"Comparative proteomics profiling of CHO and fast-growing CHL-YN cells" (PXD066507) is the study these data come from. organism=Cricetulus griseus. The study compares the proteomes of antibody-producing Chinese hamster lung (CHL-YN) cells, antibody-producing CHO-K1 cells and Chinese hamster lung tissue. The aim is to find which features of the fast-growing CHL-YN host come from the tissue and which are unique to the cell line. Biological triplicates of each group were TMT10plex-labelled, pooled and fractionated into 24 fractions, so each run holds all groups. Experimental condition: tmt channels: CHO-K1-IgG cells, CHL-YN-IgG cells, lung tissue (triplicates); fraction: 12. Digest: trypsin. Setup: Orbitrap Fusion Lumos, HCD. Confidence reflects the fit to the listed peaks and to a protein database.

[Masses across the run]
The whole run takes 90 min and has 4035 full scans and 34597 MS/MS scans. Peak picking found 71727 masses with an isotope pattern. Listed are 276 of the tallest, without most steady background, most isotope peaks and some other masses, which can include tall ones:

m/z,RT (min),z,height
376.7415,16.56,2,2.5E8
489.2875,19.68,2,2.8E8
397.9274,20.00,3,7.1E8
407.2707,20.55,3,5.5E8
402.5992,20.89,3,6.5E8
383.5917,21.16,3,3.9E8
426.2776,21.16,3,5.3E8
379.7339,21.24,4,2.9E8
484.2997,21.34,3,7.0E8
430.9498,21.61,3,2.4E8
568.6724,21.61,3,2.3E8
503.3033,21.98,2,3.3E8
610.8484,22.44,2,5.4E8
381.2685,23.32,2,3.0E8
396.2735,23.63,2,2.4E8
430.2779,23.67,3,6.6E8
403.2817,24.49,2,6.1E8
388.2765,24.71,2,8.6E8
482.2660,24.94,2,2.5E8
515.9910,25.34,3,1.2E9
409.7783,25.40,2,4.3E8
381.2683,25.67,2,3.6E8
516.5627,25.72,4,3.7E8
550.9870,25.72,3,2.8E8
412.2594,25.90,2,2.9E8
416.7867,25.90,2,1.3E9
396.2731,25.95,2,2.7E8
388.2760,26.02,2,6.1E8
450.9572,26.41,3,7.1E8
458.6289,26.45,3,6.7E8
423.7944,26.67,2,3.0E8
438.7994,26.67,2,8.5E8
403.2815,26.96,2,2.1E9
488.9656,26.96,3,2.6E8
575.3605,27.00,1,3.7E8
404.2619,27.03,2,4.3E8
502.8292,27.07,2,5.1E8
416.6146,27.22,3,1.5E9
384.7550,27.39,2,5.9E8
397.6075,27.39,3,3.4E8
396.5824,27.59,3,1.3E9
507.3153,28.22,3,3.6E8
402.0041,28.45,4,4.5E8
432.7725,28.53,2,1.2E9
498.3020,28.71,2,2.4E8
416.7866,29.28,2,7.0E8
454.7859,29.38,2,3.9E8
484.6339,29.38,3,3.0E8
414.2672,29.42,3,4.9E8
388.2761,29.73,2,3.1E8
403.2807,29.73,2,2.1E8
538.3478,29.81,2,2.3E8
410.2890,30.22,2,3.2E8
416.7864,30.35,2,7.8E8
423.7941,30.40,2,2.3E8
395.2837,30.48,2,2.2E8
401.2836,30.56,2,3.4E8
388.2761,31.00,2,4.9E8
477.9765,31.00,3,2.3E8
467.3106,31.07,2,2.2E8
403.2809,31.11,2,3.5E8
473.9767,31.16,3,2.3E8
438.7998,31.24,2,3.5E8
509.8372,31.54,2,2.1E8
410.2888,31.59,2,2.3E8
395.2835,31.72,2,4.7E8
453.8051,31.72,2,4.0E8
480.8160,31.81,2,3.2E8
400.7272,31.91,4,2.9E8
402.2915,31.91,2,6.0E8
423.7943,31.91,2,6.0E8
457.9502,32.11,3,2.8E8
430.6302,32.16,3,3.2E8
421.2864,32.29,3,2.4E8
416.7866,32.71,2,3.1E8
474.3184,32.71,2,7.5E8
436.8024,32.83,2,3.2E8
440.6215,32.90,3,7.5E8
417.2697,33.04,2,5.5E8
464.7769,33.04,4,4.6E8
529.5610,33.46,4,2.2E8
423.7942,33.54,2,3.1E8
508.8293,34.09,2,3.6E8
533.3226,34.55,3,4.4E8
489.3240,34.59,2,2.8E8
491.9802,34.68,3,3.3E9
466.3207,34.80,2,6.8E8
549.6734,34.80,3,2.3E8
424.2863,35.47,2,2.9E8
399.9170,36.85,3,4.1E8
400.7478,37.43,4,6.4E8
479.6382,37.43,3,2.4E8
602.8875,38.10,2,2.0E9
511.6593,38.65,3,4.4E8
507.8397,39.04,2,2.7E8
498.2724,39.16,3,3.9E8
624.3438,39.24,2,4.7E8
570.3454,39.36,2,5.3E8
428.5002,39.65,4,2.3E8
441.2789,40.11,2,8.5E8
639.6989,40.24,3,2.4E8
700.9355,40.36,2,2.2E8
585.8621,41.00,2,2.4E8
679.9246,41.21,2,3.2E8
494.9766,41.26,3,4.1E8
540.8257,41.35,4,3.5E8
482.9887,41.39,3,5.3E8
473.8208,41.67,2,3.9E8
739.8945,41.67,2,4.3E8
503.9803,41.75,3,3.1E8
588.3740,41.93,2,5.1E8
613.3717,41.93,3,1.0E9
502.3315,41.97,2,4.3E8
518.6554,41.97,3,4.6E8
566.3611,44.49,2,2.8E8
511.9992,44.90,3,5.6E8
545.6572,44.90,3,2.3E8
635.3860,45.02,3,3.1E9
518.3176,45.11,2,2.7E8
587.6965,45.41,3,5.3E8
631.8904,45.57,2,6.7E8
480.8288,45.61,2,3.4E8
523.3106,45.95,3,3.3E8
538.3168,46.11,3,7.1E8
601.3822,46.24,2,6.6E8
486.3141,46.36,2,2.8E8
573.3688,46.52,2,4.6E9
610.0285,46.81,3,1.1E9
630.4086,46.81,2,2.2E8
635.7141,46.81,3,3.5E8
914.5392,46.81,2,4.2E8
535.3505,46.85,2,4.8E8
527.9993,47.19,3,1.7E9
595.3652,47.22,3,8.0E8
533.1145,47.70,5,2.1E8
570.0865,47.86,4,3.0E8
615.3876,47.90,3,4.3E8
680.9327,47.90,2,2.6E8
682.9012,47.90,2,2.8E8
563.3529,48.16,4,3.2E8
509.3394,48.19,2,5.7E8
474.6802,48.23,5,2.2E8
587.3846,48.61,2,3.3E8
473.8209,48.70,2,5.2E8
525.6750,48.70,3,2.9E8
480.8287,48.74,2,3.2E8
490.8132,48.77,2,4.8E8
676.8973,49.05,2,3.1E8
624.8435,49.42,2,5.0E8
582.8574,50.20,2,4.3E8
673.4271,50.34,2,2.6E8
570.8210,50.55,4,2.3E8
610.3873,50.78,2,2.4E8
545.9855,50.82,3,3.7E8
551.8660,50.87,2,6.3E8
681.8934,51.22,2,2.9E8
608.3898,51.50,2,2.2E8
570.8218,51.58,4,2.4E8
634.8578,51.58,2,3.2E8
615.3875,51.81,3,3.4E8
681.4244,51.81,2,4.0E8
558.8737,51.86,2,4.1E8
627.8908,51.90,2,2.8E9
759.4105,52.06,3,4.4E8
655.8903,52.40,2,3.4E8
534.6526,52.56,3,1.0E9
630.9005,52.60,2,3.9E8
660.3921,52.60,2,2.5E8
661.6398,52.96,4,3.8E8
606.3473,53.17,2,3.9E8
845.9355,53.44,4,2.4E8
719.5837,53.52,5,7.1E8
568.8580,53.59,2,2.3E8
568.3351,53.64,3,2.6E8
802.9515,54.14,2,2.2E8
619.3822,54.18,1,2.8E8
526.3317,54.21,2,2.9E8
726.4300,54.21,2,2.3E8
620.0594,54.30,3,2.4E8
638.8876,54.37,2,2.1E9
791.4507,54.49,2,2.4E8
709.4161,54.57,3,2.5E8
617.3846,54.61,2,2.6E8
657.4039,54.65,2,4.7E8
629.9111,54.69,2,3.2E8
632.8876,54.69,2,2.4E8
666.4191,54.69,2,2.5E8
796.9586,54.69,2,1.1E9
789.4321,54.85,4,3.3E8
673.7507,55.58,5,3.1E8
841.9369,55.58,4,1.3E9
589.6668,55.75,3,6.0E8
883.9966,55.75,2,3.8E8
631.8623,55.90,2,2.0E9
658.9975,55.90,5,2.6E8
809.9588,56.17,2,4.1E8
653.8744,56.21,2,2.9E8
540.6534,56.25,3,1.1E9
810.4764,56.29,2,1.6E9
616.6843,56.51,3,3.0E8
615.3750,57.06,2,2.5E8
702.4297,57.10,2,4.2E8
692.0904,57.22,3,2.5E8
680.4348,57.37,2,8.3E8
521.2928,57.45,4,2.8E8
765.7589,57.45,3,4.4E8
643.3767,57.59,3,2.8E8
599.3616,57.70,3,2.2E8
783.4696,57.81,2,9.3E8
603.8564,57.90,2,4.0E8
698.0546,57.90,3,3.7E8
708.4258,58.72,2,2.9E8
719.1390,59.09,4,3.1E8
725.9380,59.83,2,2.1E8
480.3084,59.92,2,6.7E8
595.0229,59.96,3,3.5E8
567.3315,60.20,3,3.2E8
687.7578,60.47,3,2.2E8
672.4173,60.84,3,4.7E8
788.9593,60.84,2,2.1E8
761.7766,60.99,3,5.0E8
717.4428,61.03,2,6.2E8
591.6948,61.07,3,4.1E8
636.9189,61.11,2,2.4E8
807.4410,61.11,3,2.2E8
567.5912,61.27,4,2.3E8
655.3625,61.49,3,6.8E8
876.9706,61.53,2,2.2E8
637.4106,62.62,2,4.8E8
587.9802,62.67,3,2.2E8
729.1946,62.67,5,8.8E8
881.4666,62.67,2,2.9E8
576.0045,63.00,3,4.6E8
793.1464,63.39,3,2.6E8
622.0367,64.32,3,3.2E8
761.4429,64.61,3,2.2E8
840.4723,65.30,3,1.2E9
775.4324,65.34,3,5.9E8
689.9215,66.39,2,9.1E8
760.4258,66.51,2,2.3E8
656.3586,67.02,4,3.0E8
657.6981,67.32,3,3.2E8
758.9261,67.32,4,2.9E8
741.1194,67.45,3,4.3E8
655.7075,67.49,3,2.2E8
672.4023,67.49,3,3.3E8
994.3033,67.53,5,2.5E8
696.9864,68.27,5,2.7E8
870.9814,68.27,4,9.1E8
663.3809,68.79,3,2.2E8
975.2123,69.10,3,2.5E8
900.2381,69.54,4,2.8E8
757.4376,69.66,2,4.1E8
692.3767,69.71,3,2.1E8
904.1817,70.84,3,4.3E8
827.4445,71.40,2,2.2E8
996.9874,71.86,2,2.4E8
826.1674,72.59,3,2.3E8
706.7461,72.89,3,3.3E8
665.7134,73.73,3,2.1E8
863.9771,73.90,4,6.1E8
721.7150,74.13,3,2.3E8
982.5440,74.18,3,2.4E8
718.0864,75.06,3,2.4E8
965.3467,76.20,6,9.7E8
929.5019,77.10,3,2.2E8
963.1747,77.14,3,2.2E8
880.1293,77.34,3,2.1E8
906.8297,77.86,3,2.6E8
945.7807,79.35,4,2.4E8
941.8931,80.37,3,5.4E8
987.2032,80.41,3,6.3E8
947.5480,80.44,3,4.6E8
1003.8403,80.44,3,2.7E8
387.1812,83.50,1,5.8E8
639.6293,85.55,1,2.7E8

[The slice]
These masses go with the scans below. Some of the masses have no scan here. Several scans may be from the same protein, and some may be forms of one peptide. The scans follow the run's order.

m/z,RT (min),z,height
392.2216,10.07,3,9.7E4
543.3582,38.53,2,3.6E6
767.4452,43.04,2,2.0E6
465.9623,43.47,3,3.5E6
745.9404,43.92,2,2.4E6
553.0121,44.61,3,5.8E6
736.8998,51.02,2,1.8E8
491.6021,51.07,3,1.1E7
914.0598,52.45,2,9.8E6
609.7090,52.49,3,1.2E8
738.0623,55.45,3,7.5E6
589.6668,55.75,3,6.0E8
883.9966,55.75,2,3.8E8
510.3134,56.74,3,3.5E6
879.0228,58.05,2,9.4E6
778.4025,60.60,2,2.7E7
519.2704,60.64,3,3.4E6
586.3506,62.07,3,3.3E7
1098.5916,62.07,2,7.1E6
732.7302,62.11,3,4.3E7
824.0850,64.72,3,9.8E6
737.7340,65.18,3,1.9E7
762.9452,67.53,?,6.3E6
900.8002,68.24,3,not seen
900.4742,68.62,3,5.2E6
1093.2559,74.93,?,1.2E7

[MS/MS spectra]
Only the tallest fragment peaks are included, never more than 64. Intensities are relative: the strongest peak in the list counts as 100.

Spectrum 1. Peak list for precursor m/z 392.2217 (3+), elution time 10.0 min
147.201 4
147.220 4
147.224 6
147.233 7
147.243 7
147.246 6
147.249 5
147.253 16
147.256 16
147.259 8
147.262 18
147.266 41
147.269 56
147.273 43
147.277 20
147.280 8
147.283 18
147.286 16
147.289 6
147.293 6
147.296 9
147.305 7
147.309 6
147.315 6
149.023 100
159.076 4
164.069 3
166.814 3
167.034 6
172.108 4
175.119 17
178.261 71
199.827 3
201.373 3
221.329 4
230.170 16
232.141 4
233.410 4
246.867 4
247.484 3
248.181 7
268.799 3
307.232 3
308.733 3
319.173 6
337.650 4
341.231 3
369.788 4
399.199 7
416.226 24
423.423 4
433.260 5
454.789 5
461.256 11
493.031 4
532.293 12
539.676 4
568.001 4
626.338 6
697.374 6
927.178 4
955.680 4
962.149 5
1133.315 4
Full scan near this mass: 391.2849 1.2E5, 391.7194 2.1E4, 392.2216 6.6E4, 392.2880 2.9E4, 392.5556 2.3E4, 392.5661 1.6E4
Peak annotations: 175.119 = y1, 232.141 = y2, 319.173 = y3, 416.226 = y4, 461.256 = b3, 532.293 = b4, 399.199 = y4-NH3, 626.338 = y6-NH3, 697.374 = y7-NH3, 433.260 = a3, 230.170 = intact tag
ID: (+229.16)-GSSAARPSGR, probability 90%
Source protein: Tyrosine-protein kinase (Abl2, A0A9J7G2Q4)

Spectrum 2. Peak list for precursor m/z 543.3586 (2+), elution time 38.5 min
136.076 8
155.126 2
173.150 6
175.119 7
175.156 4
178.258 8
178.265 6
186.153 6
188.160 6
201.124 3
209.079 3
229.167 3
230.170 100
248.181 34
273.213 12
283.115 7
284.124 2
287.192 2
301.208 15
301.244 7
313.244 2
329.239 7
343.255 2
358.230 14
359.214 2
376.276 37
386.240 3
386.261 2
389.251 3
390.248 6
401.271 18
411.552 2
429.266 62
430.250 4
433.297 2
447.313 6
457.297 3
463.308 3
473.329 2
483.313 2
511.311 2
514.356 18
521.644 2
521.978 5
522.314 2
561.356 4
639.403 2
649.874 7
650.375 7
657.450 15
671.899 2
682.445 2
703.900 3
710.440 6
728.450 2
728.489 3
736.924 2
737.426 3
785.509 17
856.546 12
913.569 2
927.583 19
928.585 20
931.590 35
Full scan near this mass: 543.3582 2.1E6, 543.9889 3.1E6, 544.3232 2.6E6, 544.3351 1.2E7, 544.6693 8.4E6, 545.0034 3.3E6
Peak annotations: 376.276 = y1, 447.313 = y2, 657.450 = y4, 728.489 = y5, 785.509 = y6, 301.208 = b1, 358.230 = b2, 429.266 = b3, 639.403 = b5, 710.440 = b6, 273.213 = a1, 401.271 = a3, 682.445 = a6, 230.170 = intact tag
ID: (+229.16)-AGALPAK(+229.16), probability 90%
Source protein: 15-oxoprostaglandin 13-reductase (Ptgr3, A0A8C2N5X5)

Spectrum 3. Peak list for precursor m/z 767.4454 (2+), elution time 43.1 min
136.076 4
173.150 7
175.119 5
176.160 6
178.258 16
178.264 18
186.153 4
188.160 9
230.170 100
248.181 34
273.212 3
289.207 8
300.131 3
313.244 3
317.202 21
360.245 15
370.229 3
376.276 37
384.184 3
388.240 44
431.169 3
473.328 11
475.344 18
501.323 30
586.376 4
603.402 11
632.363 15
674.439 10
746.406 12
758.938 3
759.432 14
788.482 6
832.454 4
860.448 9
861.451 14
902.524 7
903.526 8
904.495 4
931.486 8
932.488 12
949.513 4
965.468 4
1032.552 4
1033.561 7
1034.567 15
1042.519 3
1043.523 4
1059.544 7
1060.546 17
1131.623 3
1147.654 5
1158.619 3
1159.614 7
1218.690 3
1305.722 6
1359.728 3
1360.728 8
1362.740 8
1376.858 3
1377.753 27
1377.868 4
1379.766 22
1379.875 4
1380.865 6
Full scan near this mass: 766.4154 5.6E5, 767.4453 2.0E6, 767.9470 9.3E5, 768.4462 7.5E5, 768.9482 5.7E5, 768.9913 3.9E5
Peak annotations: 376.276 = y1, 475.344 = y2, 603.402 = y3, 674.439 = y4, 788.482 = y5, 902.524 = y6, 1033.561 = y7, 317.202 = b1, 388.240 = b2, 501.323 = b3, 632.363 = b4, 746.406 = b5, 860.448 = b6, 931.486 = b7, 1059.544 = b8, 1158.619 = b9, 586.376 = y3-NH3, 370.229 = b2-H2O, 1042.519 = b8-NH3, 289.207 = a1, 360.245 = a2, 473.328 = a3, 832.454 = a6, 300.131 = int NNA, 431.169 = int MNNA, 230.170 = intact tag, 903.526 = y6 13C
ID: (+229.16)-SAIMNNAQVK(+229.16), probability 99%
Source protein: Olfactory receptor 52Z1-like protein (H671_3g10101, A0A061I7G5)

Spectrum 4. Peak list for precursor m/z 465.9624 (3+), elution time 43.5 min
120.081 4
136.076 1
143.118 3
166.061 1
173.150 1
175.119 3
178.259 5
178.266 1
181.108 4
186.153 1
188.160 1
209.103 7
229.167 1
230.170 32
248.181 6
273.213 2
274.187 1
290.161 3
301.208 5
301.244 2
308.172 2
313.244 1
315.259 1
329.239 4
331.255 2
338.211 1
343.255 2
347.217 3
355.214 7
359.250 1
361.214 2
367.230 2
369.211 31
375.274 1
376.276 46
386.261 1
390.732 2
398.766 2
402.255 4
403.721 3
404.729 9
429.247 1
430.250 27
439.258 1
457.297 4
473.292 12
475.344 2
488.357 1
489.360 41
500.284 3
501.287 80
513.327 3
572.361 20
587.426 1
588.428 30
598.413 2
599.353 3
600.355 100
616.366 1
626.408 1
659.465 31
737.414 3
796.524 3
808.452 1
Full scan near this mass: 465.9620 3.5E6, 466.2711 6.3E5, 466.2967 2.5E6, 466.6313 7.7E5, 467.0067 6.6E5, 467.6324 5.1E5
Peak annotations: 376.276 = y1, 489.360 = y2, 588.428 = y3, 659.465 = y4, 796.524 = y5, 398.766 = y5(2+), 301.208 = b1, 430.250 = b2, 501.287 = b3, 600.355 = b4, 737.414 = b5, 369.211 = b5(2+), 808.452 = b6, 404.729 = b6(2+), 359.250 = y1-NH3, 273.213 = a1, 402.255 = a2, 473.292 = a3, 572.361 = a4, 181.108 = int HA-CO, 209.103 = int HA, 308.172 = int AVH, 230.170 = intact tag
ID: (+229.16)-AEAVHAVLK(+229.16), probability 99%
Source protein: 15-oxoprostaglandin 13-reductase (Ptgr3, A0A8C2N5X5)

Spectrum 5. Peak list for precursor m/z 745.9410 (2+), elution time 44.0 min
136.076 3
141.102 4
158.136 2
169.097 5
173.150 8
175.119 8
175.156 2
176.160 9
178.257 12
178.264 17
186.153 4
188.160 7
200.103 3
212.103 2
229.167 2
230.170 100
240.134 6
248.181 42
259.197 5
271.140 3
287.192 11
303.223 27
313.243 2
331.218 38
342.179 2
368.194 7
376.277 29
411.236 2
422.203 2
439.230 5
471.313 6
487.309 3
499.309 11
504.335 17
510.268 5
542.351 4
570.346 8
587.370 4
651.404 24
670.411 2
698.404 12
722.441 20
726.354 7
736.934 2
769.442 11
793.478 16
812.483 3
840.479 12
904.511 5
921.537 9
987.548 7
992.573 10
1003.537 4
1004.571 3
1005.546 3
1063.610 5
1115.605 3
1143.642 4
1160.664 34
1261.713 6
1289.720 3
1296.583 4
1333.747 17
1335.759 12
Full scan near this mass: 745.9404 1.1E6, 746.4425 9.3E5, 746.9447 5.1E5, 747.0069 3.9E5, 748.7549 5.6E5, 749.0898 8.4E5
Peak annotations: 376.277 = y1, 504.335 = y2, 651.404 = y3, 722.441 = y4, 793.478 = y5, 921.537 = y6, 992.573 = y7, 1063.610 = y8, 1160.664 = y9, 331.218 = b1, 499.309 = b3, 570.346 = b4, 698.404 = b5, 769.442 = b6, 840.479 = b7, 987.548 = b8, 1115.605 = b9, 487.309 = y2-NH3, 904.511 = y6-NH3, 1143.642 = y9-NH3, 303.223 = a1, 471.313 = a3, 542.351 = a4, 670.411 = a5, 812.483 = a7, 736.934 = p-H2O(2+), 141.102 = int PA-CO, 169.097 = int PA, 200.103 = int AQ, 240.134 = int PAA, 271.140 = int AAQ, 342.179 = int AAQA, 368.194 = int PAAQ, 439.230 = int PAAQA, 510.268 = int PAAQAA, 230.170 = intact tag
ID: (+229.16)-TPAAQAAFQK(+229.16), probability 99%
Source protein: Olfactory receptor 52Z1-like protein (H671_3g10101, A0A061I7G5)

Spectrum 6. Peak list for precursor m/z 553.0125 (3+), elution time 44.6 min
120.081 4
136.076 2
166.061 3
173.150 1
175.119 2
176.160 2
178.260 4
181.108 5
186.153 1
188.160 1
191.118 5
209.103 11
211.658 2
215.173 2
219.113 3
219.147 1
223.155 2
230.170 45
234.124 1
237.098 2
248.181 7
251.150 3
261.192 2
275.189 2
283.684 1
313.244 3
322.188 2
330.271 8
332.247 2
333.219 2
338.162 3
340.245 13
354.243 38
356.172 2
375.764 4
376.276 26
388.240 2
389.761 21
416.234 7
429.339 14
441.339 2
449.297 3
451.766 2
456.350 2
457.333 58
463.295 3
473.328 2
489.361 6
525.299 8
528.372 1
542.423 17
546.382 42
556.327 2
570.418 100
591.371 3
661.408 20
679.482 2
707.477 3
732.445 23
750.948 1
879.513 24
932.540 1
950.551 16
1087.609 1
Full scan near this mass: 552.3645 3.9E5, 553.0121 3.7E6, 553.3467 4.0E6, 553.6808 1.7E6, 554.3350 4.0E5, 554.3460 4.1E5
Peak annotations: 376.276 = y1, 489.361 = y2, 546.382 = y3, 661.408 = y4, 732.445 = y5, 879.513 = y6, 950.551 = y7, 1087.609 = y8, 457.333 = b2, 570.418 = b3, 707.477 = b4, 354.243 = b4(2+), 389.761 = b5(2+), 463.295 = b6(2+), 556.327 = b8(2+), 528.372 = y3-H2O, 932.540 = y7-H2O, 330.271 = a1, 429.339 = a2, 542.423 = a3, 679.482 = a4, 181.108 = int HA-CO, 191.118 = int AF-CO, 209.103 = int HA, 219.113 = int AF, 223.155 = int IH-CO, 251.150 = int IH, 322.188 = int IHA, 356.172 = int HAF, 120.081 = immonium F, 230.170 = intact tag
ID: (+229.16)-KVIHAFADGLK(+229.16), probability 50% or K(+229.16)VIHAFADGLK(+229.16), probability 50%
Localization is not certain.
Source protein: Olfactory receptor 52Z1-like protein (H671_3g10101, A0A061I7G5)

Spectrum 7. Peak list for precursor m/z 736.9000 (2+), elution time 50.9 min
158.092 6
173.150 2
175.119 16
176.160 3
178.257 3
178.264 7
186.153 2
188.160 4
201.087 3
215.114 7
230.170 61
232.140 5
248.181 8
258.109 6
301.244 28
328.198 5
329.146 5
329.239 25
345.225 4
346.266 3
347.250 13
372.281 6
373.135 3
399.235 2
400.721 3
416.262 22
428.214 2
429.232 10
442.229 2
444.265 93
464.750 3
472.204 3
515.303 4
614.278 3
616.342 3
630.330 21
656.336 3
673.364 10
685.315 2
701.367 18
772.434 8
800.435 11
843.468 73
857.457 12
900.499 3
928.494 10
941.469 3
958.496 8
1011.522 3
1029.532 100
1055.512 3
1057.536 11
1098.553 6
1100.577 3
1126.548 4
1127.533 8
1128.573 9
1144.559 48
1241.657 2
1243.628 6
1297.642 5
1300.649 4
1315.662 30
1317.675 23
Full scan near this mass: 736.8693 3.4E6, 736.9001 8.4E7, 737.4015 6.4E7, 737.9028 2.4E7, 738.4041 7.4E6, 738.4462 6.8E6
Peak annotations: 175.119 = y1, 232.140 = y2, 345.225 = y3, 416.262 = y4, 616.342 = y6, 673.364 = y7, 772.434 = y8, 843.468 = y9, 958.496 = y10, 1029.532 = y11, 1144.559 = y12, 329.239 = b1, 444.265 = b2, 515.303 = b3, 630.330 = b4, 701.367 = b5, 800.435 = b6, 857.457 = b7, 928.494 = b8, 1057.536 = b9, 1128.573 = b10, 1241.657 = b11, 158.092 = y1-NH3, 215.114 = y2-NH3, 328.198 = y3-NH3, 399.235 = y4-NH3, 656.336 = y7-NH3, 941.469 = y10-NH3, 1011.522 = y11-H2O, 1126.548 = y12-H2O, 1127.533 = y12-NH3, 301.244 = a1, 900.499 = a8, 1100.577 = a10, 201.087 = int AE, 258.109 = int ADA, 329.146 = int GAEA, 373.135 = int N(+0.98)ADA, 230.170 = intact tag
ID: (+229.16)-VN(+0.98)ADAVGAEALGR, probability 99%
Source protein: Olfactory receptor 52Z1-like protein (H671_3g10101, A0A061I7G5)

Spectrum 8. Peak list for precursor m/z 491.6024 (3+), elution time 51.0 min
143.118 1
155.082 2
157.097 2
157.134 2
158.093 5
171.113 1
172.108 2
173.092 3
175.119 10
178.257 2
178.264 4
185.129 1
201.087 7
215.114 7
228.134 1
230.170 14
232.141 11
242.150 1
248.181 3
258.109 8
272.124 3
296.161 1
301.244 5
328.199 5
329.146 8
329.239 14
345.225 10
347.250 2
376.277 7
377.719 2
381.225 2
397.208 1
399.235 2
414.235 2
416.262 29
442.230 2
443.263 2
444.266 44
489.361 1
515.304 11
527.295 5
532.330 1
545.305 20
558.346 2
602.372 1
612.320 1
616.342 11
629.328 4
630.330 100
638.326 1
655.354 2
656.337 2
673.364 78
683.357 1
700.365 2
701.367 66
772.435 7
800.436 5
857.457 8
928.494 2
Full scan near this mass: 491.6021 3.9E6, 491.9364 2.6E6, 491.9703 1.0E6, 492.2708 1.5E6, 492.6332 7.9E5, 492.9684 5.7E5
The same neutral mass as scan 7, at another charge and at about the same time. Recurring here: that scan's b8, y1, y2, y3, y4, y6, y7 and y8.
Peak annotations: 175.119 = y1, 232.141 = y2, 345.225 = y3, 416.262 = y4, 545.305 = y5, 616.342 = y6, 673.364 = y7, 772.435 = y8, 329.239 = b1, 444.266 = b2, 515.304 = b3, 630.330 = b4, 701.367 = b5, 800.436 = b6, 857.457 = b7, 928.494 = b8, 158.093 = y1-NH3, 215.114 = y2-NH3, 328.199 = y3-NH3, 399.235 = y4-NH3, 527.295 = y5-H2O, 655.354 = y7-H2O, 656.337 = y7-NH3, 612.320 = b4-H2O, 683.357 = b5-H2O, 301.244 = a1, 143.118 = int AV-CO, 157.097 = int VG, 157.134 = int AL-CO, 171.113 = int AV, 173.092 = int AE-CO, 185.129 = int AL, 201.087 = int AE, 228.134 = int AVG, 242.150 = int ALG, 258.109 = int ADA, 272.124 = int AEA, 329.146 = int GAEA, 230.170 = intact tag
ID: (+229.16)-VN(+0.98)ADAVGAEALGR, probability 99%
Source protein: Olfactory receptor 52Z1-like protein (H671_3g10101, A0A061I7G5)

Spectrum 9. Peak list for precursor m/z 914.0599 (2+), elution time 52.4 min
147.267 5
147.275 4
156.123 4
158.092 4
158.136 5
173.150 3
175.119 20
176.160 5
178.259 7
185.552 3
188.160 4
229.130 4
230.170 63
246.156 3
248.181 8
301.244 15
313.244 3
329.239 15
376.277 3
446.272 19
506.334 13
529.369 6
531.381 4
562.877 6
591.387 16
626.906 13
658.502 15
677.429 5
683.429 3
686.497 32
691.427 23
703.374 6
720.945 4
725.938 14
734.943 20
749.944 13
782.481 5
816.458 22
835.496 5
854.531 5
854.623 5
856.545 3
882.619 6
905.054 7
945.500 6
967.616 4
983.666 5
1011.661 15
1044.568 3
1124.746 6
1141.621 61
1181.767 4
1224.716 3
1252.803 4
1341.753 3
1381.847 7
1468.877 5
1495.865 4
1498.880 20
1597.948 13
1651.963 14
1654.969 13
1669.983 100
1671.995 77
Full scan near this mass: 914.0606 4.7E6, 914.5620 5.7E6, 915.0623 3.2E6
Peak annotations: 175.119 = y1, 246.156 = y2, 446.272 = y4, 703.374 = y7, 816.458 = y8, 945.500 = y9, 1044.568 = y10, 1141.621 = y11, 1498.880 = y12, 749.944 = y12(2+), 329.239 = b1, 686.497 = b2, 882.619 = b4, 1011.661 = b5, 1124.746 = b6, 562.877 = b6(2+), 1181.767 = b7, 591.387 = b7(2+), 1252.803 = b8, 626.906 = b8(2+), 1381.847 = b9, 691.427 = b9(2+), 1468.877 = b10, 734.943 = b10(2+), 158.092 = y1-NH3, 229.130 = y2-NH3, 725.938 = b10-H2O(2+), 782.481 = b11-H2O(2+), 301.244 = a1, 658.502 = a2, 854.623 = a4, 983.666 = a5, 905.054 = p-H2O(2+), 683.429 = int K(+229.16)PVE, 230.170 = intact tag
ID: (+229.16)-VK(+229.16)PVEIGAESLAR, probability 99%
Source protein: Olfactory receptor 52Z1-like protein (H671_3g10101, A0A061I7G5)

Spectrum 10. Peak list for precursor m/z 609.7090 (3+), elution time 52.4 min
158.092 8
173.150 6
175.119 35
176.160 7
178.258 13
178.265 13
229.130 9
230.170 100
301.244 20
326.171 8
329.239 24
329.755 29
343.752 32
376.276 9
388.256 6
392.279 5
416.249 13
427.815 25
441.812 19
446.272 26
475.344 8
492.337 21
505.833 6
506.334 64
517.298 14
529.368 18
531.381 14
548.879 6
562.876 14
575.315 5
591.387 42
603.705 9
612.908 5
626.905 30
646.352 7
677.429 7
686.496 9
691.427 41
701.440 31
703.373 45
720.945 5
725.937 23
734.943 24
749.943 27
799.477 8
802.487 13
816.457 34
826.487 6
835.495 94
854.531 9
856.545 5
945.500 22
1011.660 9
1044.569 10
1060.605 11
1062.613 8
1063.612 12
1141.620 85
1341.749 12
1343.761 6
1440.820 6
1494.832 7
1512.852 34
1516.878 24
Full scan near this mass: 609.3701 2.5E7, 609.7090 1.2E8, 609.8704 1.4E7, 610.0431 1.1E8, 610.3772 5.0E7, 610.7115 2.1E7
The same neutral mass as scan 9, at another charge and at about the same time. Recurring here: scan 9's y1, y4, y7, y8, y9, y10, y11 and y12(2+).
Peak annotations: 175.119 = y1, 446.272 = y4, 575.315 = y5, 646.352 = y6, 703.373 = y7, 816.457 = y8, 945.500 = y9, 1044.569 = y10, 1141.620 = y11, 749.943 = y12(2+), 329.239 = b1, 686.496 = b2, 343.752 = b2(2+), 392.279 = b3(2+), 441.812 = b4(2+), 1011.660 = b5, 506.334 = b5(2+), 562.876 = b6(2+), 591.387 = b7(2+), 626.905 = b8(2+), 691.427 = b9(2+), 734.943 = b10(2+), 158.092 = y1-NH3, 229.130 = y2-NH3, 725.937 = b10-H2O(2+), 301.244 = a1, 603.705 = p-H2O(3+), 326.171 = int PVE, 230.170 = intact tag
ID: (+229.16)-VK(+229.16)PVEIGAESLAR, probability 99%
Source protein: Olfactory receptor 52Z1-like protein (H671_3g10101, A0A061I7G5)

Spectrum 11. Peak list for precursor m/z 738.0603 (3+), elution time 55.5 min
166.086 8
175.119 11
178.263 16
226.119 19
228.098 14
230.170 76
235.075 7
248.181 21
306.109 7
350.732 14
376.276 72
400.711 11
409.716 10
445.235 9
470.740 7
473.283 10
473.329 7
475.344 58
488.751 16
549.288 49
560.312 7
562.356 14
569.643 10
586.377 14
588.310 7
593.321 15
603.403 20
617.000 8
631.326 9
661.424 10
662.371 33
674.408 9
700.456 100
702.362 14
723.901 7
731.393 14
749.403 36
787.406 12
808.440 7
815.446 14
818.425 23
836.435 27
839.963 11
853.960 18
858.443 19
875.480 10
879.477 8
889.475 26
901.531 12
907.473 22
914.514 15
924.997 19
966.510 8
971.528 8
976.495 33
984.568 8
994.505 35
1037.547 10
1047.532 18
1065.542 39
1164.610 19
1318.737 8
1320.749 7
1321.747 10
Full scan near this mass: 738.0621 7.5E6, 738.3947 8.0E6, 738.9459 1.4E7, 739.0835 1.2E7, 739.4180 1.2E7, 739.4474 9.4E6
Peak annotations: 376.276 = y1, 475.344 = y2, 603.403 = y3, 700.456 = y4, 350.732 = y4(2+), 901.531 = y6, 549.288 = b3, 662.371 = b4, 749.403 = b5, 836.435 = b6, 907.473 = b7, 994.505 = b8, 1065.542 = b9, 1164.610 = b10, 586.377 = y3-NH3, 984.568 = y7-CH4SO, 731.393 = b5-H2O, 818.425 = b6-H2O, 976.495 = b8-H2O, 1047.532 = b9-H2O, 808.440 = a6, 879.477 = a7, 966.510 = a8, 1037.547 = a9, 226.119 = int PQ, 235.075 = int M(+15.99)S, 230.170 = intact tag
ID: (+229.16)-FGDLSSASAVM(+15.99)SNPQVK(+229.16), probability 99%
Source protein: Olfactory receptor 52Z1-like protein (H671_3g10101, A0A061I7G5)

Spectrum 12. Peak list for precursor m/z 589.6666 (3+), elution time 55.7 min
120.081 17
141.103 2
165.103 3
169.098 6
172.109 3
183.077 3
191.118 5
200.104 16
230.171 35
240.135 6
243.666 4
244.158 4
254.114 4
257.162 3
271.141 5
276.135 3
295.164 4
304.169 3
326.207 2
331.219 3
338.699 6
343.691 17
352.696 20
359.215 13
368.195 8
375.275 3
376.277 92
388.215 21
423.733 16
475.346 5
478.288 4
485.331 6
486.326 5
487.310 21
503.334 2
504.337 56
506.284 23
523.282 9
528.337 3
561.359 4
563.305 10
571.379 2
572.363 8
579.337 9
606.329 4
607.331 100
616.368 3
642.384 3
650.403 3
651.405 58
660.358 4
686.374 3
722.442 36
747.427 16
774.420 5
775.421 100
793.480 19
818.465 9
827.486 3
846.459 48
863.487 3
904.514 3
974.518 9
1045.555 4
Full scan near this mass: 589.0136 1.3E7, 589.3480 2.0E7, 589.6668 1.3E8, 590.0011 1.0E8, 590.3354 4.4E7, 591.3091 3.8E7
Relative to scan 5, the neutral mass is about 276.11 Da heavier. The peaks in common include scan 5's y1, y2, y3, y4 and y5. Moved by the same mass: that scan's b1 to 607.331 (b3 here), b3 to 775.421 (b5 here), b4 to 846.459 (b6 here), b5 to 974.518 (b7 here), b6 to 1045.555 (b8 here).
Peak annotations: 376.277 = y1, 504.337 = y2, 651.405 = y3, 326.207 = y3(2+), 722.442 = y4, 793.480 = y5, 359.215 = b1, 506.284 = b2, 607.331 = b3, 775.421 = b5, 846.459 = b6, 974.518 = b7, 1045.555 = b8, 486.326 = y2-H2O, 487.310 = y2-NH3, 244.158 = y2-NH3(2+), 904.514 = y6-NH3, 686.374 = b4-H2O, 331.219 = a1, 478.288 = a2, 579.337 = a3, 747.427 = a5, 818.465 = a6, 141.103 = int PA-CO, 169.098 = int PA, 172.109 = int AQ-CO, 200.104 = int AQ, 240.135 = int PAA, 271.141 = int AAQ, 276.135 = int FQ, 368.195 = int PAAQ, 120.081 = immonium F, 230.171 = intact tag
ID: (+229.16)-EFTPAAQAAFQK(+229.16), probability 99%
Source protein: Olfactory receptor 52Z1-like protein (H671_3g10101, A0A061I7G5)

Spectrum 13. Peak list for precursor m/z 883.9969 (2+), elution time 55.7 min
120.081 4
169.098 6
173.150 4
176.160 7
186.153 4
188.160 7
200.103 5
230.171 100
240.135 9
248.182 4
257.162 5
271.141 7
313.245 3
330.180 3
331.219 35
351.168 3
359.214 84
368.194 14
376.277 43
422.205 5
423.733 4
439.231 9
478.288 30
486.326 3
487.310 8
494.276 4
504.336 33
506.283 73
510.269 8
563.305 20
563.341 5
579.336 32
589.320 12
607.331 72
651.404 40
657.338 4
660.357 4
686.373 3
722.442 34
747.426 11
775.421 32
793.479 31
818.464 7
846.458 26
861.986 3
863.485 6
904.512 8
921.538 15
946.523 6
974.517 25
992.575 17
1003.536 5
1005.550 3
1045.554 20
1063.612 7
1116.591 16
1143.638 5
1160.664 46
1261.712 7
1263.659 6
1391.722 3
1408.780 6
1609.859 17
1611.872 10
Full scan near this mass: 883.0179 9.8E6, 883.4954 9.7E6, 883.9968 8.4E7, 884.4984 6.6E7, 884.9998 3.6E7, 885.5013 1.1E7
The same neutral mass as scan 12, in a different charge state and at about the same time. The peaks in common include that scan's b6, b7, b8, y1, y2, y3, y4 and y5.
Peak annotations: 376.277 = y1, 504.336 = y2, 651.404 = y3, 722.442 = y4, 793.479 = y5, 921.538 = y6, 992.575 = y7, 1063.612 = y8, 1160.664 = y9, 1261.712 = y10, 1408.780 = y11, 359.214 = b1, 506.283 = b2, 607.331 = b3, 775.421 = b5, 846.458 = b6, 974.517 = b7, 1045.554 = b8, 1116.591 = b9, 1263.659 = b10, 1391.722 = b11, 486.326 = y2-H2O, 487.310 = y2-NH3, 904.512 = y6-NH3, 1143.638 = y9-NH3, 589.320 = b3-H2O, 686.373 = b4-H2O, 331.219 = a1, 478.288 = a2, 579.336 = a3, 747.426 = a5, 818.464 = a6, 946.523 = a7, 169.098 = int PA, 200.103 = int AQ, 240.135 = int PAA, 271.141 = int AAQ, 368.194 = int PAAQ, 439.231 = int PAAQA, 510.269 = int PAAQAA, 120.081 = immonium F, 230.171 = intact tag
ID: (+229.16)-EFTPAAQAAFQK(+229.16), probability 99%
Source protein: Olfactory receptor 52Z1-like protein (H671_3g10101, A0A061I7G5)

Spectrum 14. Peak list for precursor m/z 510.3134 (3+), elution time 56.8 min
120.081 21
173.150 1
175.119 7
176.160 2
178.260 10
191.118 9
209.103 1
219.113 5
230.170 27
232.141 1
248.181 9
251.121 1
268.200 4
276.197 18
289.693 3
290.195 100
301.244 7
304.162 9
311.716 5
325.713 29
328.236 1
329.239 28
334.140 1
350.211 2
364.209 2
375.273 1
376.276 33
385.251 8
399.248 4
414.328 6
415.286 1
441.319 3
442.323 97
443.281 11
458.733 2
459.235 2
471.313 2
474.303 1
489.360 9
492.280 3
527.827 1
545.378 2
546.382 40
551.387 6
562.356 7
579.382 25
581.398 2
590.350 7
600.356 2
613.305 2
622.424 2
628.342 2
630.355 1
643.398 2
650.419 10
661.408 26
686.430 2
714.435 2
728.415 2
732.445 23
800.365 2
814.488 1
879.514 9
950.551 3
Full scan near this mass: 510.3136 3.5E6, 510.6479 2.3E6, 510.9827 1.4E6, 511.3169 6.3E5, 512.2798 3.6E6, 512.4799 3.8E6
Peak annotations: 376.276 = y1, 489.360 = y2, 546.382 = y3, 661.408 = y4, 732.445 = y5, 879.514 = y6, 950.551 = y7, 329.239 = b1, 442.323 = b2, 579.382 = b3, 290.195 = b3(2+), 650.419 = b4, 325.713 = b4(2+), 399.248 = b5(2+), 492.280 = b7(2+), 643.398 = y4-H2O, 714.435 = y5-H2O, 301.244 = a1, 414.328 = a2, 551.387 = a3, 622.424 = a4, 191.118 = int AF-CO, 209.103 = int HA, 219.113 = int AF, 334.140 = int FAD, 120.081 = immonium F, 230.170 = intact tag
ID: (+229.16)-VIHAFADGLK(+229.16), probability 99%
Source protein: Olfactory receptor 52Z1-like protein (H671_3g10101, A0A061I7G5)

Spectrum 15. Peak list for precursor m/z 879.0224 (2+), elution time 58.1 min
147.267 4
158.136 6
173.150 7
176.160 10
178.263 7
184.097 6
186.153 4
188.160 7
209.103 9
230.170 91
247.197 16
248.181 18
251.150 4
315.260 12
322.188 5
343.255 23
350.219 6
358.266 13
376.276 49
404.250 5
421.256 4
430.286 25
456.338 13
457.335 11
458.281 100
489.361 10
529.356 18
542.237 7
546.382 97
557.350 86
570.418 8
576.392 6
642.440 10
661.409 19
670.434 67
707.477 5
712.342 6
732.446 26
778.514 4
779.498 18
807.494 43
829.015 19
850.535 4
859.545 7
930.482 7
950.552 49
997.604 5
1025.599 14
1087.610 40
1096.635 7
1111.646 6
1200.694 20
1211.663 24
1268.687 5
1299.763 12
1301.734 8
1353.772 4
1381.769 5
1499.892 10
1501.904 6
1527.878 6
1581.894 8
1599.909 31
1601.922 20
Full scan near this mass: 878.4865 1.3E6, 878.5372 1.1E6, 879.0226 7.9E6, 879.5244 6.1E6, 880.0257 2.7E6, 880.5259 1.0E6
Relative to scan 14, the neutral mass is about 228.11 Da heavier. The peaks in common include scan 14's y1, y2, y3, y4, y5 and y7. Shifted by that mass: scan 14's b1 to 557.350 (b2 here), b2 to 670.434 (b3 here), b3 to 807.494 (b4 here).
Peak annotations: 376.276 = y1, 489.361 = y2, 546.382 = y3, 661.409 = y4, 732.446 = y5, 950.552 = y7, 1087.610 = y8, 1200.694 = y9, 1299.763 = y10, 458.281 = b1, 557.350 = b2, 670.434 = b3, 807.494 = b4, 1025.599 = b6, 1096.635 = b7, 1211.663 = b8, 1268.687 = b9, 1381.769 = b10, 358.266 = y1-H2O, 430.286 = a1, 529.356 = a2, 642.440 = a3, 779.498 = a4, 997.604 = a6, 1353.772 = a10, 209.103 = int HA, 251.150 = int IH, 322.188 = int IHA, 350.219 = int VIH, 421.256 = int VIHA, 230.170 = intact tag
ID: (+229.16)-K(+100.02)VIHAFADGLK(+229.16), probability 90%
Source protein: Olfactory receptor 52Z1-like protein (H671_3g10101, A0A061I7G5)

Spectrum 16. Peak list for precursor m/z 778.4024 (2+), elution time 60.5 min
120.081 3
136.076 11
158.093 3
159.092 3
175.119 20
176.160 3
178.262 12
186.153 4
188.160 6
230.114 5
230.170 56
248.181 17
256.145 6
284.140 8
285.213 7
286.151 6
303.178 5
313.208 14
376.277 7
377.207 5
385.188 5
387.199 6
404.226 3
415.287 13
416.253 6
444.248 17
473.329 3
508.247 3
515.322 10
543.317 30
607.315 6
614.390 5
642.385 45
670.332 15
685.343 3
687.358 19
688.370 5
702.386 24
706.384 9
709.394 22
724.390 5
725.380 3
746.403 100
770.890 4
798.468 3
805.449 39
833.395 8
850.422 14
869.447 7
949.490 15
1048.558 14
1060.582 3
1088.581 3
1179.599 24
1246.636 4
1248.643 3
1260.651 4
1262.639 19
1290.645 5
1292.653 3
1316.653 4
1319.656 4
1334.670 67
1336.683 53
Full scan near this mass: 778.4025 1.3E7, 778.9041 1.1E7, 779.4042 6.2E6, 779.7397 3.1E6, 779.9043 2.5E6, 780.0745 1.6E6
Peak annotations: 175.119 = y1, 303.178 = y2, 404.226 = y3, 687.358 = y5, 850.422 = y6, 949.490 = y7, 1048.558 = y8, 1179.599 = y9, 377.207 = b1, 508.247 = b2, 607.315 = b3, 706.384 = b4, 869.447 = b5, 158.093 = y1-NH3, 286.151 = y2-NH3, 387.199 = y3-NH3, 670.332 = y5-NH3, 833.395 = y6-NH3, 444.248 = b2-CH4SO, 543.317 = b3-CH4SO, 642.385 = b4-CH4SO, 688.370 = b4-H2O, 805.449 = b5-CH4SO, 1088.581 = b7-CH4SO, 746.403 = p-CH4SO(2+), 385.188 = int PWT, 136.076 = immonium Y, 159.092 = immonium W, 230.170 = intact tag
ID: (+229.16)-M(+15.99)MVVYPWTQR, probability 99%
Source protein: Olfactory receptor 52Z1-like protein (H671_3g10101, A0A061I7G5)

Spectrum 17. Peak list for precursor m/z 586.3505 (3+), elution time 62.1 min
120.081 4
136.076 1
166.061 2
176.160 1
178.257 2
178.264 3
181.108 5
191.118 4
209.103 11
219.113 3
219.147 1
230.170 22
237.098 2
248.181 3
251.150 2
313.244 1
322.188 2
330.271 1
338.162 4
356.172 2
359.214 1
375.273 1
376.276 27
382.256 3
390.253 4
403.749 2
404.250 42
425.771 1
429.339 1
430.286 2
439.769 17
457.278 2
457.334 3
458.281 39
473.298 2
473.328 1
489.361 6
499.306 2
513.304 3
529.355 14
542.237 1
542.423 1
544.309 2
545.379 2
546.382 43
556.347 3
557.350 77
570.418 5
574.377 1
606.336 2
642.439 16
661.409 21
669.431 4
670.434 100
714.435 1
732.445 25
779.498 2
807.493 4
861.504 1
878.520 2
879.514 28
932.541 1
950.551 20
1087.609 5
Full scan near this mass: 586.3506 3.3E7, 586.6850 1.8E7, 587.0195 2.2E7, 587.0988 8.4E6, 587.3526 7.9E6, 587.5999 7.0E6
The same neutral mass as scan 15, in a different charge state, but 4 min later. The peaks in common include that scan's b4, y1, y2, y3, y4, y5, y7 and y8.
Peak annotations: 376.276 = y1, 489.361 = y2, 546.382 = y3, 661.409 = y4, 732.445 = y5, 879.514 = y6, 950.551 = y7, 1087.609 = y8, 544.309 = y8(2+), 458.281 = b1, 557.350 = b2, 670.434 = b3, 807.493 = b4, 404.250 = b4(2+), 439.769 = b5(2+), 513.304 = b6(2+), 606.336 = b8(2+), 714.435 = y5-H2O, 932.541 = y7-H2O, 861.504 = b5-NH3, 430.286 = a1, 529.355 = a2, 642.439 = a3, 779.498 = a4, 181.108 = int HA-CO, 191.118 = int AF-CO, 209.103 = int HA, 219.113 = int AF, 251.150 = int IH, 322.188 = int IHA, 356.172 = int HAF, 120.081 = immonium F, 230.170 = intact tag
ID: (+229.16)-K(+100.02)VIHAFADGLK(+229.16), probability 90%
Source protein: Olfactory receptor 52Z1-like protein (H671_3g10101, A0A061I7G5)

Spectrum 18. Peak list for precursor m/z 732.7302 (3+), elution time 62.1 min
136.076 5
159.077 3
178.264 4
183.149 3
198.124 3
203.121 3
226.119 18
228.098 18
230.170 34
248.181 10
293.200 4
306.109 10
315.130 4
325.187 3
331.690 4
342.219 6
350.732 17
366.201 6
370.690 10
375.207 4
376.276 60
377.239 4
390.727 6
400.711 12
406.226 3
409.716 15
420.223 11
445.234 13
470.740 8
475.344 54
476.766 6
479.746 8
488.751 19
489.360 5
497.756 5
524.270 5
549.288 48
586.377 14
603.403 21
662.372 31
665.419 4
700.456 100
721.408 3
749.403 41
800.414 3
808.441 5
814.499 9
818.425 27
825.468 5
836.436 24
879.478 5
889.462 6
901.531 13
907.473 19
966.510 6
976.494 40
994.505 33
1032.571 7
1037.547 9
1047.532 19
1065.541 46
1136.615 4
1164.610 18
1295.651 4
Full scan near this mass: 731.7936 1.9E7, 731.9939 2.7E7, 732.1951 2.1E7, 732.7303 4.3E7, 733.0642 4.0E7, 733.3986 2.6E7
Against scan 11, the neutral mass is about 15.99 Da lighter. The peaks in common include scan 11's b9, b10, y1, y2, y3, y4, y4(2+) and y6.
Peak annotations: 376.276 = y1, 475.344 = y2, 603.403 = y3, 700.456 = y4, 350.732 = y4(2+), 814.499 = y5, 901.531 = y6, 1032.571 = y7, 377.239 = b1, 549.288 = b3, 662.372 = b4, 749.403 = b5, 836.436 = b6, 907.473 = b7, 994.505 = b8, 1065.541 = b9, 1164.610 = b10, 1295.651 = b11, 586.377 = y3-NH3, 342.219 = y4-NH3(2+), 818.425 = b6-H2O, 889.462 = b7-H2O, 976.494 = b8-H2O, 1047.532 = b9-H2O, 721.408 = a5, 808.441 = a6, 879.478 = a7, 966.510 = a8, 1037.547 = a9, 1136.615 = a10, 159.077 = int SA, 198.124 = int PQ-CO, 226.119 = int PQ, 325.187 = int PQV, 230.170 = intact tag
ID: (+229.16)-FGDLSSASAVMSNPQVK(+229.16), probability 99%
Source protein: Olfactory receptor 52Z1-like protein (H671_3g10101, A0A061I7G5)

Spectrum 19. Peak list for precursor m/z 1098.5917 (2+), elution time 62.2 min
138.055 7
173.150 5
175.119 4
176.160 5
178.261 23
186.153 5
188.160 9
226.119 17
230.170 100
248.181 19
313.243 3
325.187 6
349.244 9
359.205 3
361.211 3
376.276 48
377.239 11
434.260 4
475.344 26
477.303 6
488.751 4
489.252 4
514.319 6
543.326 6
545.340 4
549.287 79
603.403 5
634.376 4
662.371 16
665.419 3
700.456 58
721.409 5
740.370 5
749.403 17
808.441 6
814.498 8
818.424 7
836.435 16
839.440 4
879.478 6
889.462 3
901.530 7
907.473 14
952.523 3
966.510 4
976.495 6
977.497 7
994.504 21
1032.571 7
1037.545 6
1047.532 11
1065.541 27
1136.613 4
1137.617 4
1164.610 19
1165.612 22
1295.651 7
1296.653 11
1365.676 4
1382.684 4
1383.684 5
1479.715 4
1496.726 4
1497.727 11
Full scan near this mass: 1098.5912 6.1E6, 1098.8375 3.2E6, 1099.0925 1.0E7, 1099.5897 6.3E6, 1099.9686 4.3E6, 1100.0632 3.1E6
Same neutral mass as scan 18, in a different charge state and at about the same time. Shared peaks include scan 18's b11, y1, y2, y3, y4, y5, y6 and y7.
Peak annotations: 376.276 = y1, 475.344 = y2, 603.403 = y3, 700.456 = y4, 814.498 = y5, 901.530 = y6, 1032.571 = y7, 377.239 = b1, 434.260 = b2, 549.287 = b3, 662.371 = b4, 749.403 = b5, 836.435 = b6, 907.473 = b7, 994.504 = b8, 1065.541 = b9, 1164.610 = b10, 1295.651 = b11, 1382.684 = b12, 1496.726 = b13, 818.424 = b6-H2O, 889.462 = b7-H2O, 976.495 = b8-H2O, 1047.532 = b9-H2O, 349.244 = a1, 634.376 = a4, 721.409 = a5, 808.441 = a6, 879.478 = a7, 966.510 = a8, 1037.545 = a9, 1136.613 = a10, 226.119 = int PQ, 325.187 = int PQV, 230.170 = intact tag, 977.497 = b8-H2O 13C, 1137.617 = a10 13C, 1165.612 = b10 13C, 1296.653 = b11 13C, 1383.684 = b12 13C
ID: (+229.16)-FGDLSSASAVMSNPQVK(+229.16), probability 99%
Source protein: Olfactory receptor 52Z1-like protein (H671_3g10101, A0A061I7G5)

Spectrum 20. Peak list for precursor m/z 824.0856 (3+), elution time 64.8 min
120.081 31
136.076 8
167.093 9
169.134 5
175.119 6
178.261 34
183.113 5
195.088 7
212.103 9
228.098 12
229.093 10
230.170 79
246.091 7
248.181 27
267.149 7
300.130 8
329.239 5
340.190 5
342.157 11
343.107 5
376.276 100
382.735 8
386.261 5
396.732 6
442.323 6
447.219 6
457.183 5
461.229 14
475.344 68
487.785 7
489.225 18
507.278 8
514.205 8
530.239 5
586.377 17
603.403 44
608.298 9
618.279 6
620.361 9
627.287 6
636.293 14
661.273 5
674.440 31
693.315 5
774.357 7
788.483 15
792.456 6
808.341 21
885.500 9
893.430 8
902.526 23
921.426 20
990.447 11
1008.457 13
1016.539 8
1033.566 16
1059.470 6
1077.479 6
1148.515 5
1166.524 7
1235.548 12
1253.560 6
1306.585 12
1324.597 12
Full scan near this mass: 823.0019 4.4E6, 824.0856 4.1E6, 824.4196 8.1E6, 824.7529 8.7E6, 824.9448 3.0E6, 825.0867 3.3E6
Against scan 3, the neutral mass is about 936.36 Da heavier. Recurring here: scan 3's y1, y2, y3, y4, y5, y6 and y7. Moved by the same mass: scan 3's b1 to 1253.560 (b12 here), b2 to 1324.597 (b13 here).
Peak annotations: 376.276 = y1, 475.344 = y2, 603.403 = y3, 674.440 = y4, 788.483 = y5, 902.526 = y6, 1033.566 = y7, 489.225 = b4, 636.293 = b5, 693.315 = b6, 808.341 = b7, 921.426 = b8, 1008.457 = b9, 1166.524 = b11, 1253.560 = b12, 627.287 = b12(2+), 1324.597 = b13, 586.377 = y3-NH3, 885.500 = y6-NH3, 1016.539 = y7-NH3, 618.279 = b5-H2O, 990.447 = b9-H2O, 1077.479 = b10-H2O, 1148.515 = b11-H2O, 1235.548 = b12-H2O, 1306.585 = b13-H2O, 267.149 = a2, 461.229 = a4, 608.298 = a5, 893.430 = a8, 167.093 = int GH-CO, 195.088 = int GH, 229.093 = int NN, 246.091 = int MN, 300.130 = int NNA, 342.157 = int FGH, 457.183 = int HFGD, 120.081 = immonium F, 230.170 = intact tag
ID: FFGHFGDLSSASAIMNNAQVK(+229.16), probability 99%
Source protein: Olfactory receptor 52Z1-like protein (H671_3g10101, A0A061I7G5)

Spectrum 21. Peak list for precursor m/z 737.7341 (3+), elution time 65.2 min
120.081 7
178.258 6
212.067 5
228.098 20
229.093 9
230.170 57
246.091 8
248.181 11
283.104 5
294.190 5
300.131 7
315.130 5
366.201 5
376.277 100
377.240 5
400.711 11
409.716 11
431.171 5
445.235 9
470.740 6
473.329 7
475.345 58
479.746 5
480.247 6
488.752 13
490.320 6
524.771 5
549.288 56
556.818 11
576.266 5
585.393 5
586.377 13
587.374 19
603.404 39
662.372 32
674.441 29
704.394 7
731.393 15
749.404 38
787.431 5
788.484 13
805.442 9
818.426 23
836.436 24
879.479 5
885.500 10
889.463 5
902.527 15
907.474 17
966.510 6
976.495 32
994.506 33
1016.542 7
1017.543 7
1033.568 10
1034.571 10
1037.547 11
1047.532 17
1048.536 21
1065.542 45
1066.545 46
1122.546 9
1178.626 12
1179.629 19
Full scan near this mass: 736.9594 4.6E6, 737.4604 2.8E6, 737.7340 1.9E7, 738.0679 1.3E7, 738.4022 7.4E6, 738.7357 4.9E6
Relative to scan 20, the neutral mass is about 259.05 Da lighter. Shared peaks include that scan's y1, y2, y3, y4, y5, y6 and y7. Shifted by that mass: that scan's b5 to 377.240 (b1 here), b7 to 549.288 (b3 here), b8 to 662.372 (b4 here), b9 to 749.404 (b5 here), b11 to 907.474 (b7 here).
Peak annotations: 376.277 = y1, 475.345 = y2, 603.404 = y3, 674.441 = y4, 788.484 = y5, 902.527 = y6, 1033.568 = y7, 889.463 = y15(2+), 377.240 = b1, 549.288 = b3, 662.372 = b4, 749.404 = b5, 836.436 = b6, 907.474 = b7, 994.506 = b8, 1065.542 = b9, 1178.626 = b10, 585.393 = y3-H2O, 586.377 = y3-NH3, 885.500 = y6-NH3, 1016.542 = y7-NH3, 731.393 = b5-H2O, 818.426 = b6-H2O, 976.495 = b8-H2O, 1047.532 = b9-H2O, 879.479 = a7, 966.510 = a8, 1037.547 = a9, 229.093 = int NN, 246.091 = int MN, 300.131 = int NNA, 431.171 = int MNNA, 120.081 = immonium F, 230.170 = intact tag, 1017.543 = y7-NH3 13C, 1034.571 = y7 13C, 1048.536 = b9-H2O 13C, 1066.545 = b9 13C
ID: (+229.16)-FGDLSSASAIMNNAQVK(+229.16), probability 99%
Source protein: Olfactory receptor 52Z1-like protein (H671_3g10101, A0A061I7G5)

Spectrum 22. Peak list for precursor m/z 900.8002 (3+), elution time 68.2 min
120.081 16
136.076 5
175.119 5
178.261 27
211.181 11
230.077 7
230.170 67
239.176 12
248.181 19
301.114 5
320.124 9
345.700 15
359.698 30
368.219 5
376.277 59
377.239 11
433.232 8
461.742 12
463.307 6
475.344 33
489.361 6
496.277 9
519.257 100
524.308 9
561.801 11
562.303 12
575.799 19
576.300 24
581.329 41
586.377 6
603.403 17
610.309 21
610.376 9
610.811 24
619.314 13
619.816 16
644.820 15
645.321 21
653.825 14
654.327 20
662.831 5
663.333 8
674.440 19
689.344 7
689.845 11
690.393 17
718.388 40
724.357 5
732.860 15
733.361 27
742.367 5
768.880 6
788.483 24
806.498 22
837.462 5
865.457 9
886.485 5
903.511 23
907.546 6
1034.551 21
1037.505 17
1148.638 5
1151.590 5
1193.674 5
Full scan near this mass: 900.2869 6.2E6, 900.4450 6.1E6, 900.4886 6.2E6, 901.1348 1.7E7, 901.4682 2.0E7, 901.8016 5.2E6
Against scan 20, the neutral mass is about 230.14 Da heavier. Shared peaks include scan 20's y1, y2, y3, y4 and y5.
Peak annotations: 376.277 = y1, 475.344 = y2, 603.403 = y3, 674.440 = y4, 788.483 = y5, 903.511 = y6, 1034.551 = y7, 377.239 = b1, 524.308 = b2, 581.329 = b3, 718.388 = b4, 359.698 = b4(2+), 865.457 = b5, 433.232 = b5(2+), 461.742 = b6(2+), 1037.505 = b7, 519.257 = b7(2+), 575.799 = b8(2+), 619.314 = b9(2+), 662.831 = b10(2+), 586.377 = y3-NH3, 886.485 = y6-NH3, 610.309 = b9-H2O(2+), 653.825 = b10-H2O(2+), 689.344 = b11-H2O(2+), 732.860 = b12-H2O(2+), 690.393 = a4, 837.462 = a5, 230.077 = int N(+0.98)N, 301.114 = int N(+0.98)NA, 320.124 = int FGD, 120.081 = immonium F, 230.170 = intact tag, 576.300 = b8(2+) 13C, 610.811 = b9-H2O(2+) 13C, 619.816 = b9(2+) 13C, 654.327 = b10-H2O(2+) 13C, 663.333 = b10(2+) 13C, 689.845 = b11-H2O(2+) 13C
ID: (+229.16)-FFGHFGDLSSASAIMN(+0.98)NAQVK(+229.16), probability 95% or (+229.16)-FFGHFGDLSSASAIMNN(+0.98)AQVK(+229.16), probability 5%
Localization is not certain.
Source protein: Olfactory receptor 52Z1-like protein (H671_3g10101, A0A061I7G5)

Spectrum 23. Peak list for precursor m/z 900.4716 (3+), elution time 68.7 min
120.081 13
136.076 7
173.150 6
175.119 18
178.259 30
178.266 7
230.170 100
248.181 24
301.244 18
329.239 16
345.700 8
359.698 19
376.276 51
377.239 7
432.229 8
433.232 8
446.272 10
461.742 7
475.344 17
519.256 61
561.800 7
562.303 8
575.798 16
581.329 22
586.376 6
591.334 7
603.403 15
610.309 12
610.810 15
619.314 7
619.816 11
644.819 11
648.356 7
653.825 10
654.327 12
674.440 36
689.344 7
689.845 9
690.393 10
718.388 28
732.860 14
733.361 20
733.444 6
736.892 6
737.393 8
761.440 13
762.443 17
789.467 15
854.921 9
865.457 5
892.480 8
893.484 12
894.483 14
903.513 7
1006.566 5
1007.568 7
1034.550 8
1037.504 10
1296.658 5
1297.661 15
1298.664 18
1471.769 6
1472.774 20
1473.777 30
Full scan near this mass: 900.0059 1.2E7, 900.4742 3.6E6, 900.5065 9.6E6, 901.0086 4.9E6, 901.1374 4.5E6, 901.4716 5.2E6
Compared with scan 20, the neutral mass is about 229.16 Da heavier. Shared peaks include scan 20's y1, y2, y3 and y4. Shifted by that mass: that scan's b4 to 718.388, b5 to 865.457, b7 to 1037.504.
Peak annotations: 376.276 = y1, 475.344 = y2, 603.403 = y3, 674.440 = y4, 377.239 = b1, 581.329 = b3, 718.388 = b4, 359.698 = b4(2+), 865.457 = b5, 433.232 = b5(2+), 461.742 = b6(2+), 1037.504 = b7, 519.256 = b7(2+), 575.798 = b8(2+), 619.314 = b9(2+), 586.376 = y3-NH3, 610.309 = b9-H2O(2+), 653.825 = b10-H2O(2+), 689.344 = b11-H2O(2+), 732.860 = b12-H2O(2+), 690.393 = a4, 120.081 = immonium F, 230.170 = intact tag, 610.810 = b9-H2O(2+) 13C, 619.816 = b9(2+) 13C, 654.327 = b10-H2O(2+) 13C, 689.845 = b11-H2O(2+) 13C, 733.361 = b12-H2O(2+) 13C
ID: (+229.16)-FFGHFGDLSSASAIMNNAQVK(+229.16), probability 99%
Source protein: Olfactory receptor 52Z1-like protein (H671_3g10101, A0A061I7G5)
Looks chimeric with: (+229.16)-FVDGLMIHSGDPVNYYVDTAVR/3 at m/z 899.79, with 175.119 = y1, 446.272 = y4, 591.334 = b3, 648.356 = b4, 761.440 = b5, 892.480 = b6, 1296.658 = y11

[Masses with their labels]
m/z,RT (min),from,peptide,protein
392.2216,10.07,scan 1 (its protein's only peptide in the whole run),(+229.16)-GSSAARPSGR,Abl2 (rests on one peptide)
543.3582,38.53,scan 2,(+229.16)-AGALPAK(+229.16),Ptgr3
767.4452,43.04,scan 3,(+229.16)-SAIMNNAQVK(+229.16),Olfactory receptor 52Z1-like protein (A0A061I7G5)
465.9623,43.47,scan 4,(+229.16)-AEAVHAVLK(+229.16),Ptgr3
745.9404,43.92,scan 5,(+229.16)-TPAAQAAFQK(+229.16),Olfactory receptor 52Z1-like protein (A0A061I7G5)
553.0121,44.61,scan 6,(+229.16)-KVIHAFADGLK(+229.16) (site uncertain),Olfactory receptor 52Z1-like protein (A0A061I7G5)
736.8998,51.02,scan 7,(+229.16)-VN(+0.98)ADAVGAEALGR,Olfactory receptor 52Z1-like protein (A0A061I7G5)
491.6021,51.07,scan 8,(+229.16)-VN(+0.98)ADAVGAEALGR,Olfactory receptor 52Z1-like protein (A0A061I7G5)
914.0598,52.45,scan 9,(+229.16)-VK(+229.16)PVEIGAESLAR,Olfactory receptor 52Z1-like protein (A0A061I7G5)
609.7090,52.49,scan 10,(+229.16)-VK(+229.16)PVEIGAESLAR,Olfactory receptor 52Z1-like protein (A0A061I7G5)
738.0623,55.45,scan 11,(+229.16)-FGDLSSASAVM(+15.99)SNPQVK(+229.16),Olfactory receptor 52Z1-like protein (A0A061I7G5)
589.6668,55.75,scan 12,(+229.16)-EFTPAAQAAFQK(+229.16),Olfactory receptor 52Z1-like protein (A0A061I7G5)
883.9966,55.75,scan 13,(+229.16)-EFTPAAQAAFQK(+229.16),Olfactory receptor 52Z1-like protein (A0A061I7G5)
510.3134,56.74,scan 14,(+229.16)-VIHAFADGLK(+229.16),Olfactory receptor 52Z1-like protein (A0A061I7G5)
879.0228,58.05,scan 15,(+229.16)-K(+100.02)VIHAFADGLK(+229.16),Olfactory receptor 52Z1-like protein (A0A061I7G5)
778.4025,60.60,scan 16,(+229.16)-M(+15.99)MVVYPWTQR,Olfactory receptor 52Z1-like protein (A0A061I7G5)
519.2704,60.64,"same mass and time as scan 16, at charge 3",(+229.16)-M(+15.99)MVVYPWTQR,Olfactory receptor 52Z1-like protein (A0A061I7G5)
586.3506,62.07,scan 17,(+229.16)-K(+100.02)VIHAFADGLK(+229.16),Olfactory receptor 52Z1-like protein (A0A061I7G5)
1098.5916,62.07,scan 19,(+229.16)-FGDLSSASAVMSNPQVK(+229.16),Olfactory receptor 52Z1-like protein (A0A061I7G5)
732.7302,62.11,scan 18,(+229.16)-FGDLSSASAVMSNPQVK(+229.16),Olfactory receptor 52Z1-like protein (A0A061I7G5)
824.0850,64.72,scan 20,FFGHFGDLSSASAIMNNAQVK(+229.16),Olfactory receptor 52Z1-like protein (A0A061I7G5)
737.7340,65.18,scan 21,(+229.16)-FGDLSSASAIMNNAQVK(+229.16),Olfactory receptor 52Z1-like protein (A0A061I7G5)
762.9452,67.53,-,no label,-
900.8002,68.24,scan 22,(+229.16)-FFGHFGDLSSASAIMN(+0.98)NAQVK(+229.16) (site uncertain),Olfactory receptor 52Z1-like protein (A0A061I7G5)
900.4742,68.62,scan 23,(+229.16)-FFGHFGDLSSASAIMNNAQVK(+229.16),Olfactory receptor 52Z1-like protein (A0A061I7G5)
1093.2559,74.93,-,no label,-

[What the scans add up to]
- Scans 2 and 4: 2 peptides of 15-oxoprostaglandin 13-reductase (Ptgr3, A0A8C2N5X5). These scans cover residues 226-234 and 286-292 of its 377 residues.
- Scans 3, 5, 6, 7, 8, 9, 10, 11, 12, 13, 14, 15, 16, 17, 18, 19, 20, 21, 22 and 23: 11 peptides of Olfactory receptor 52Z1-like protein (H671_3g10101, A0A061I7G5). These scans cover residues 19-62, 67-77, 122-133, 169-181 and 196-212 of its 706 residues.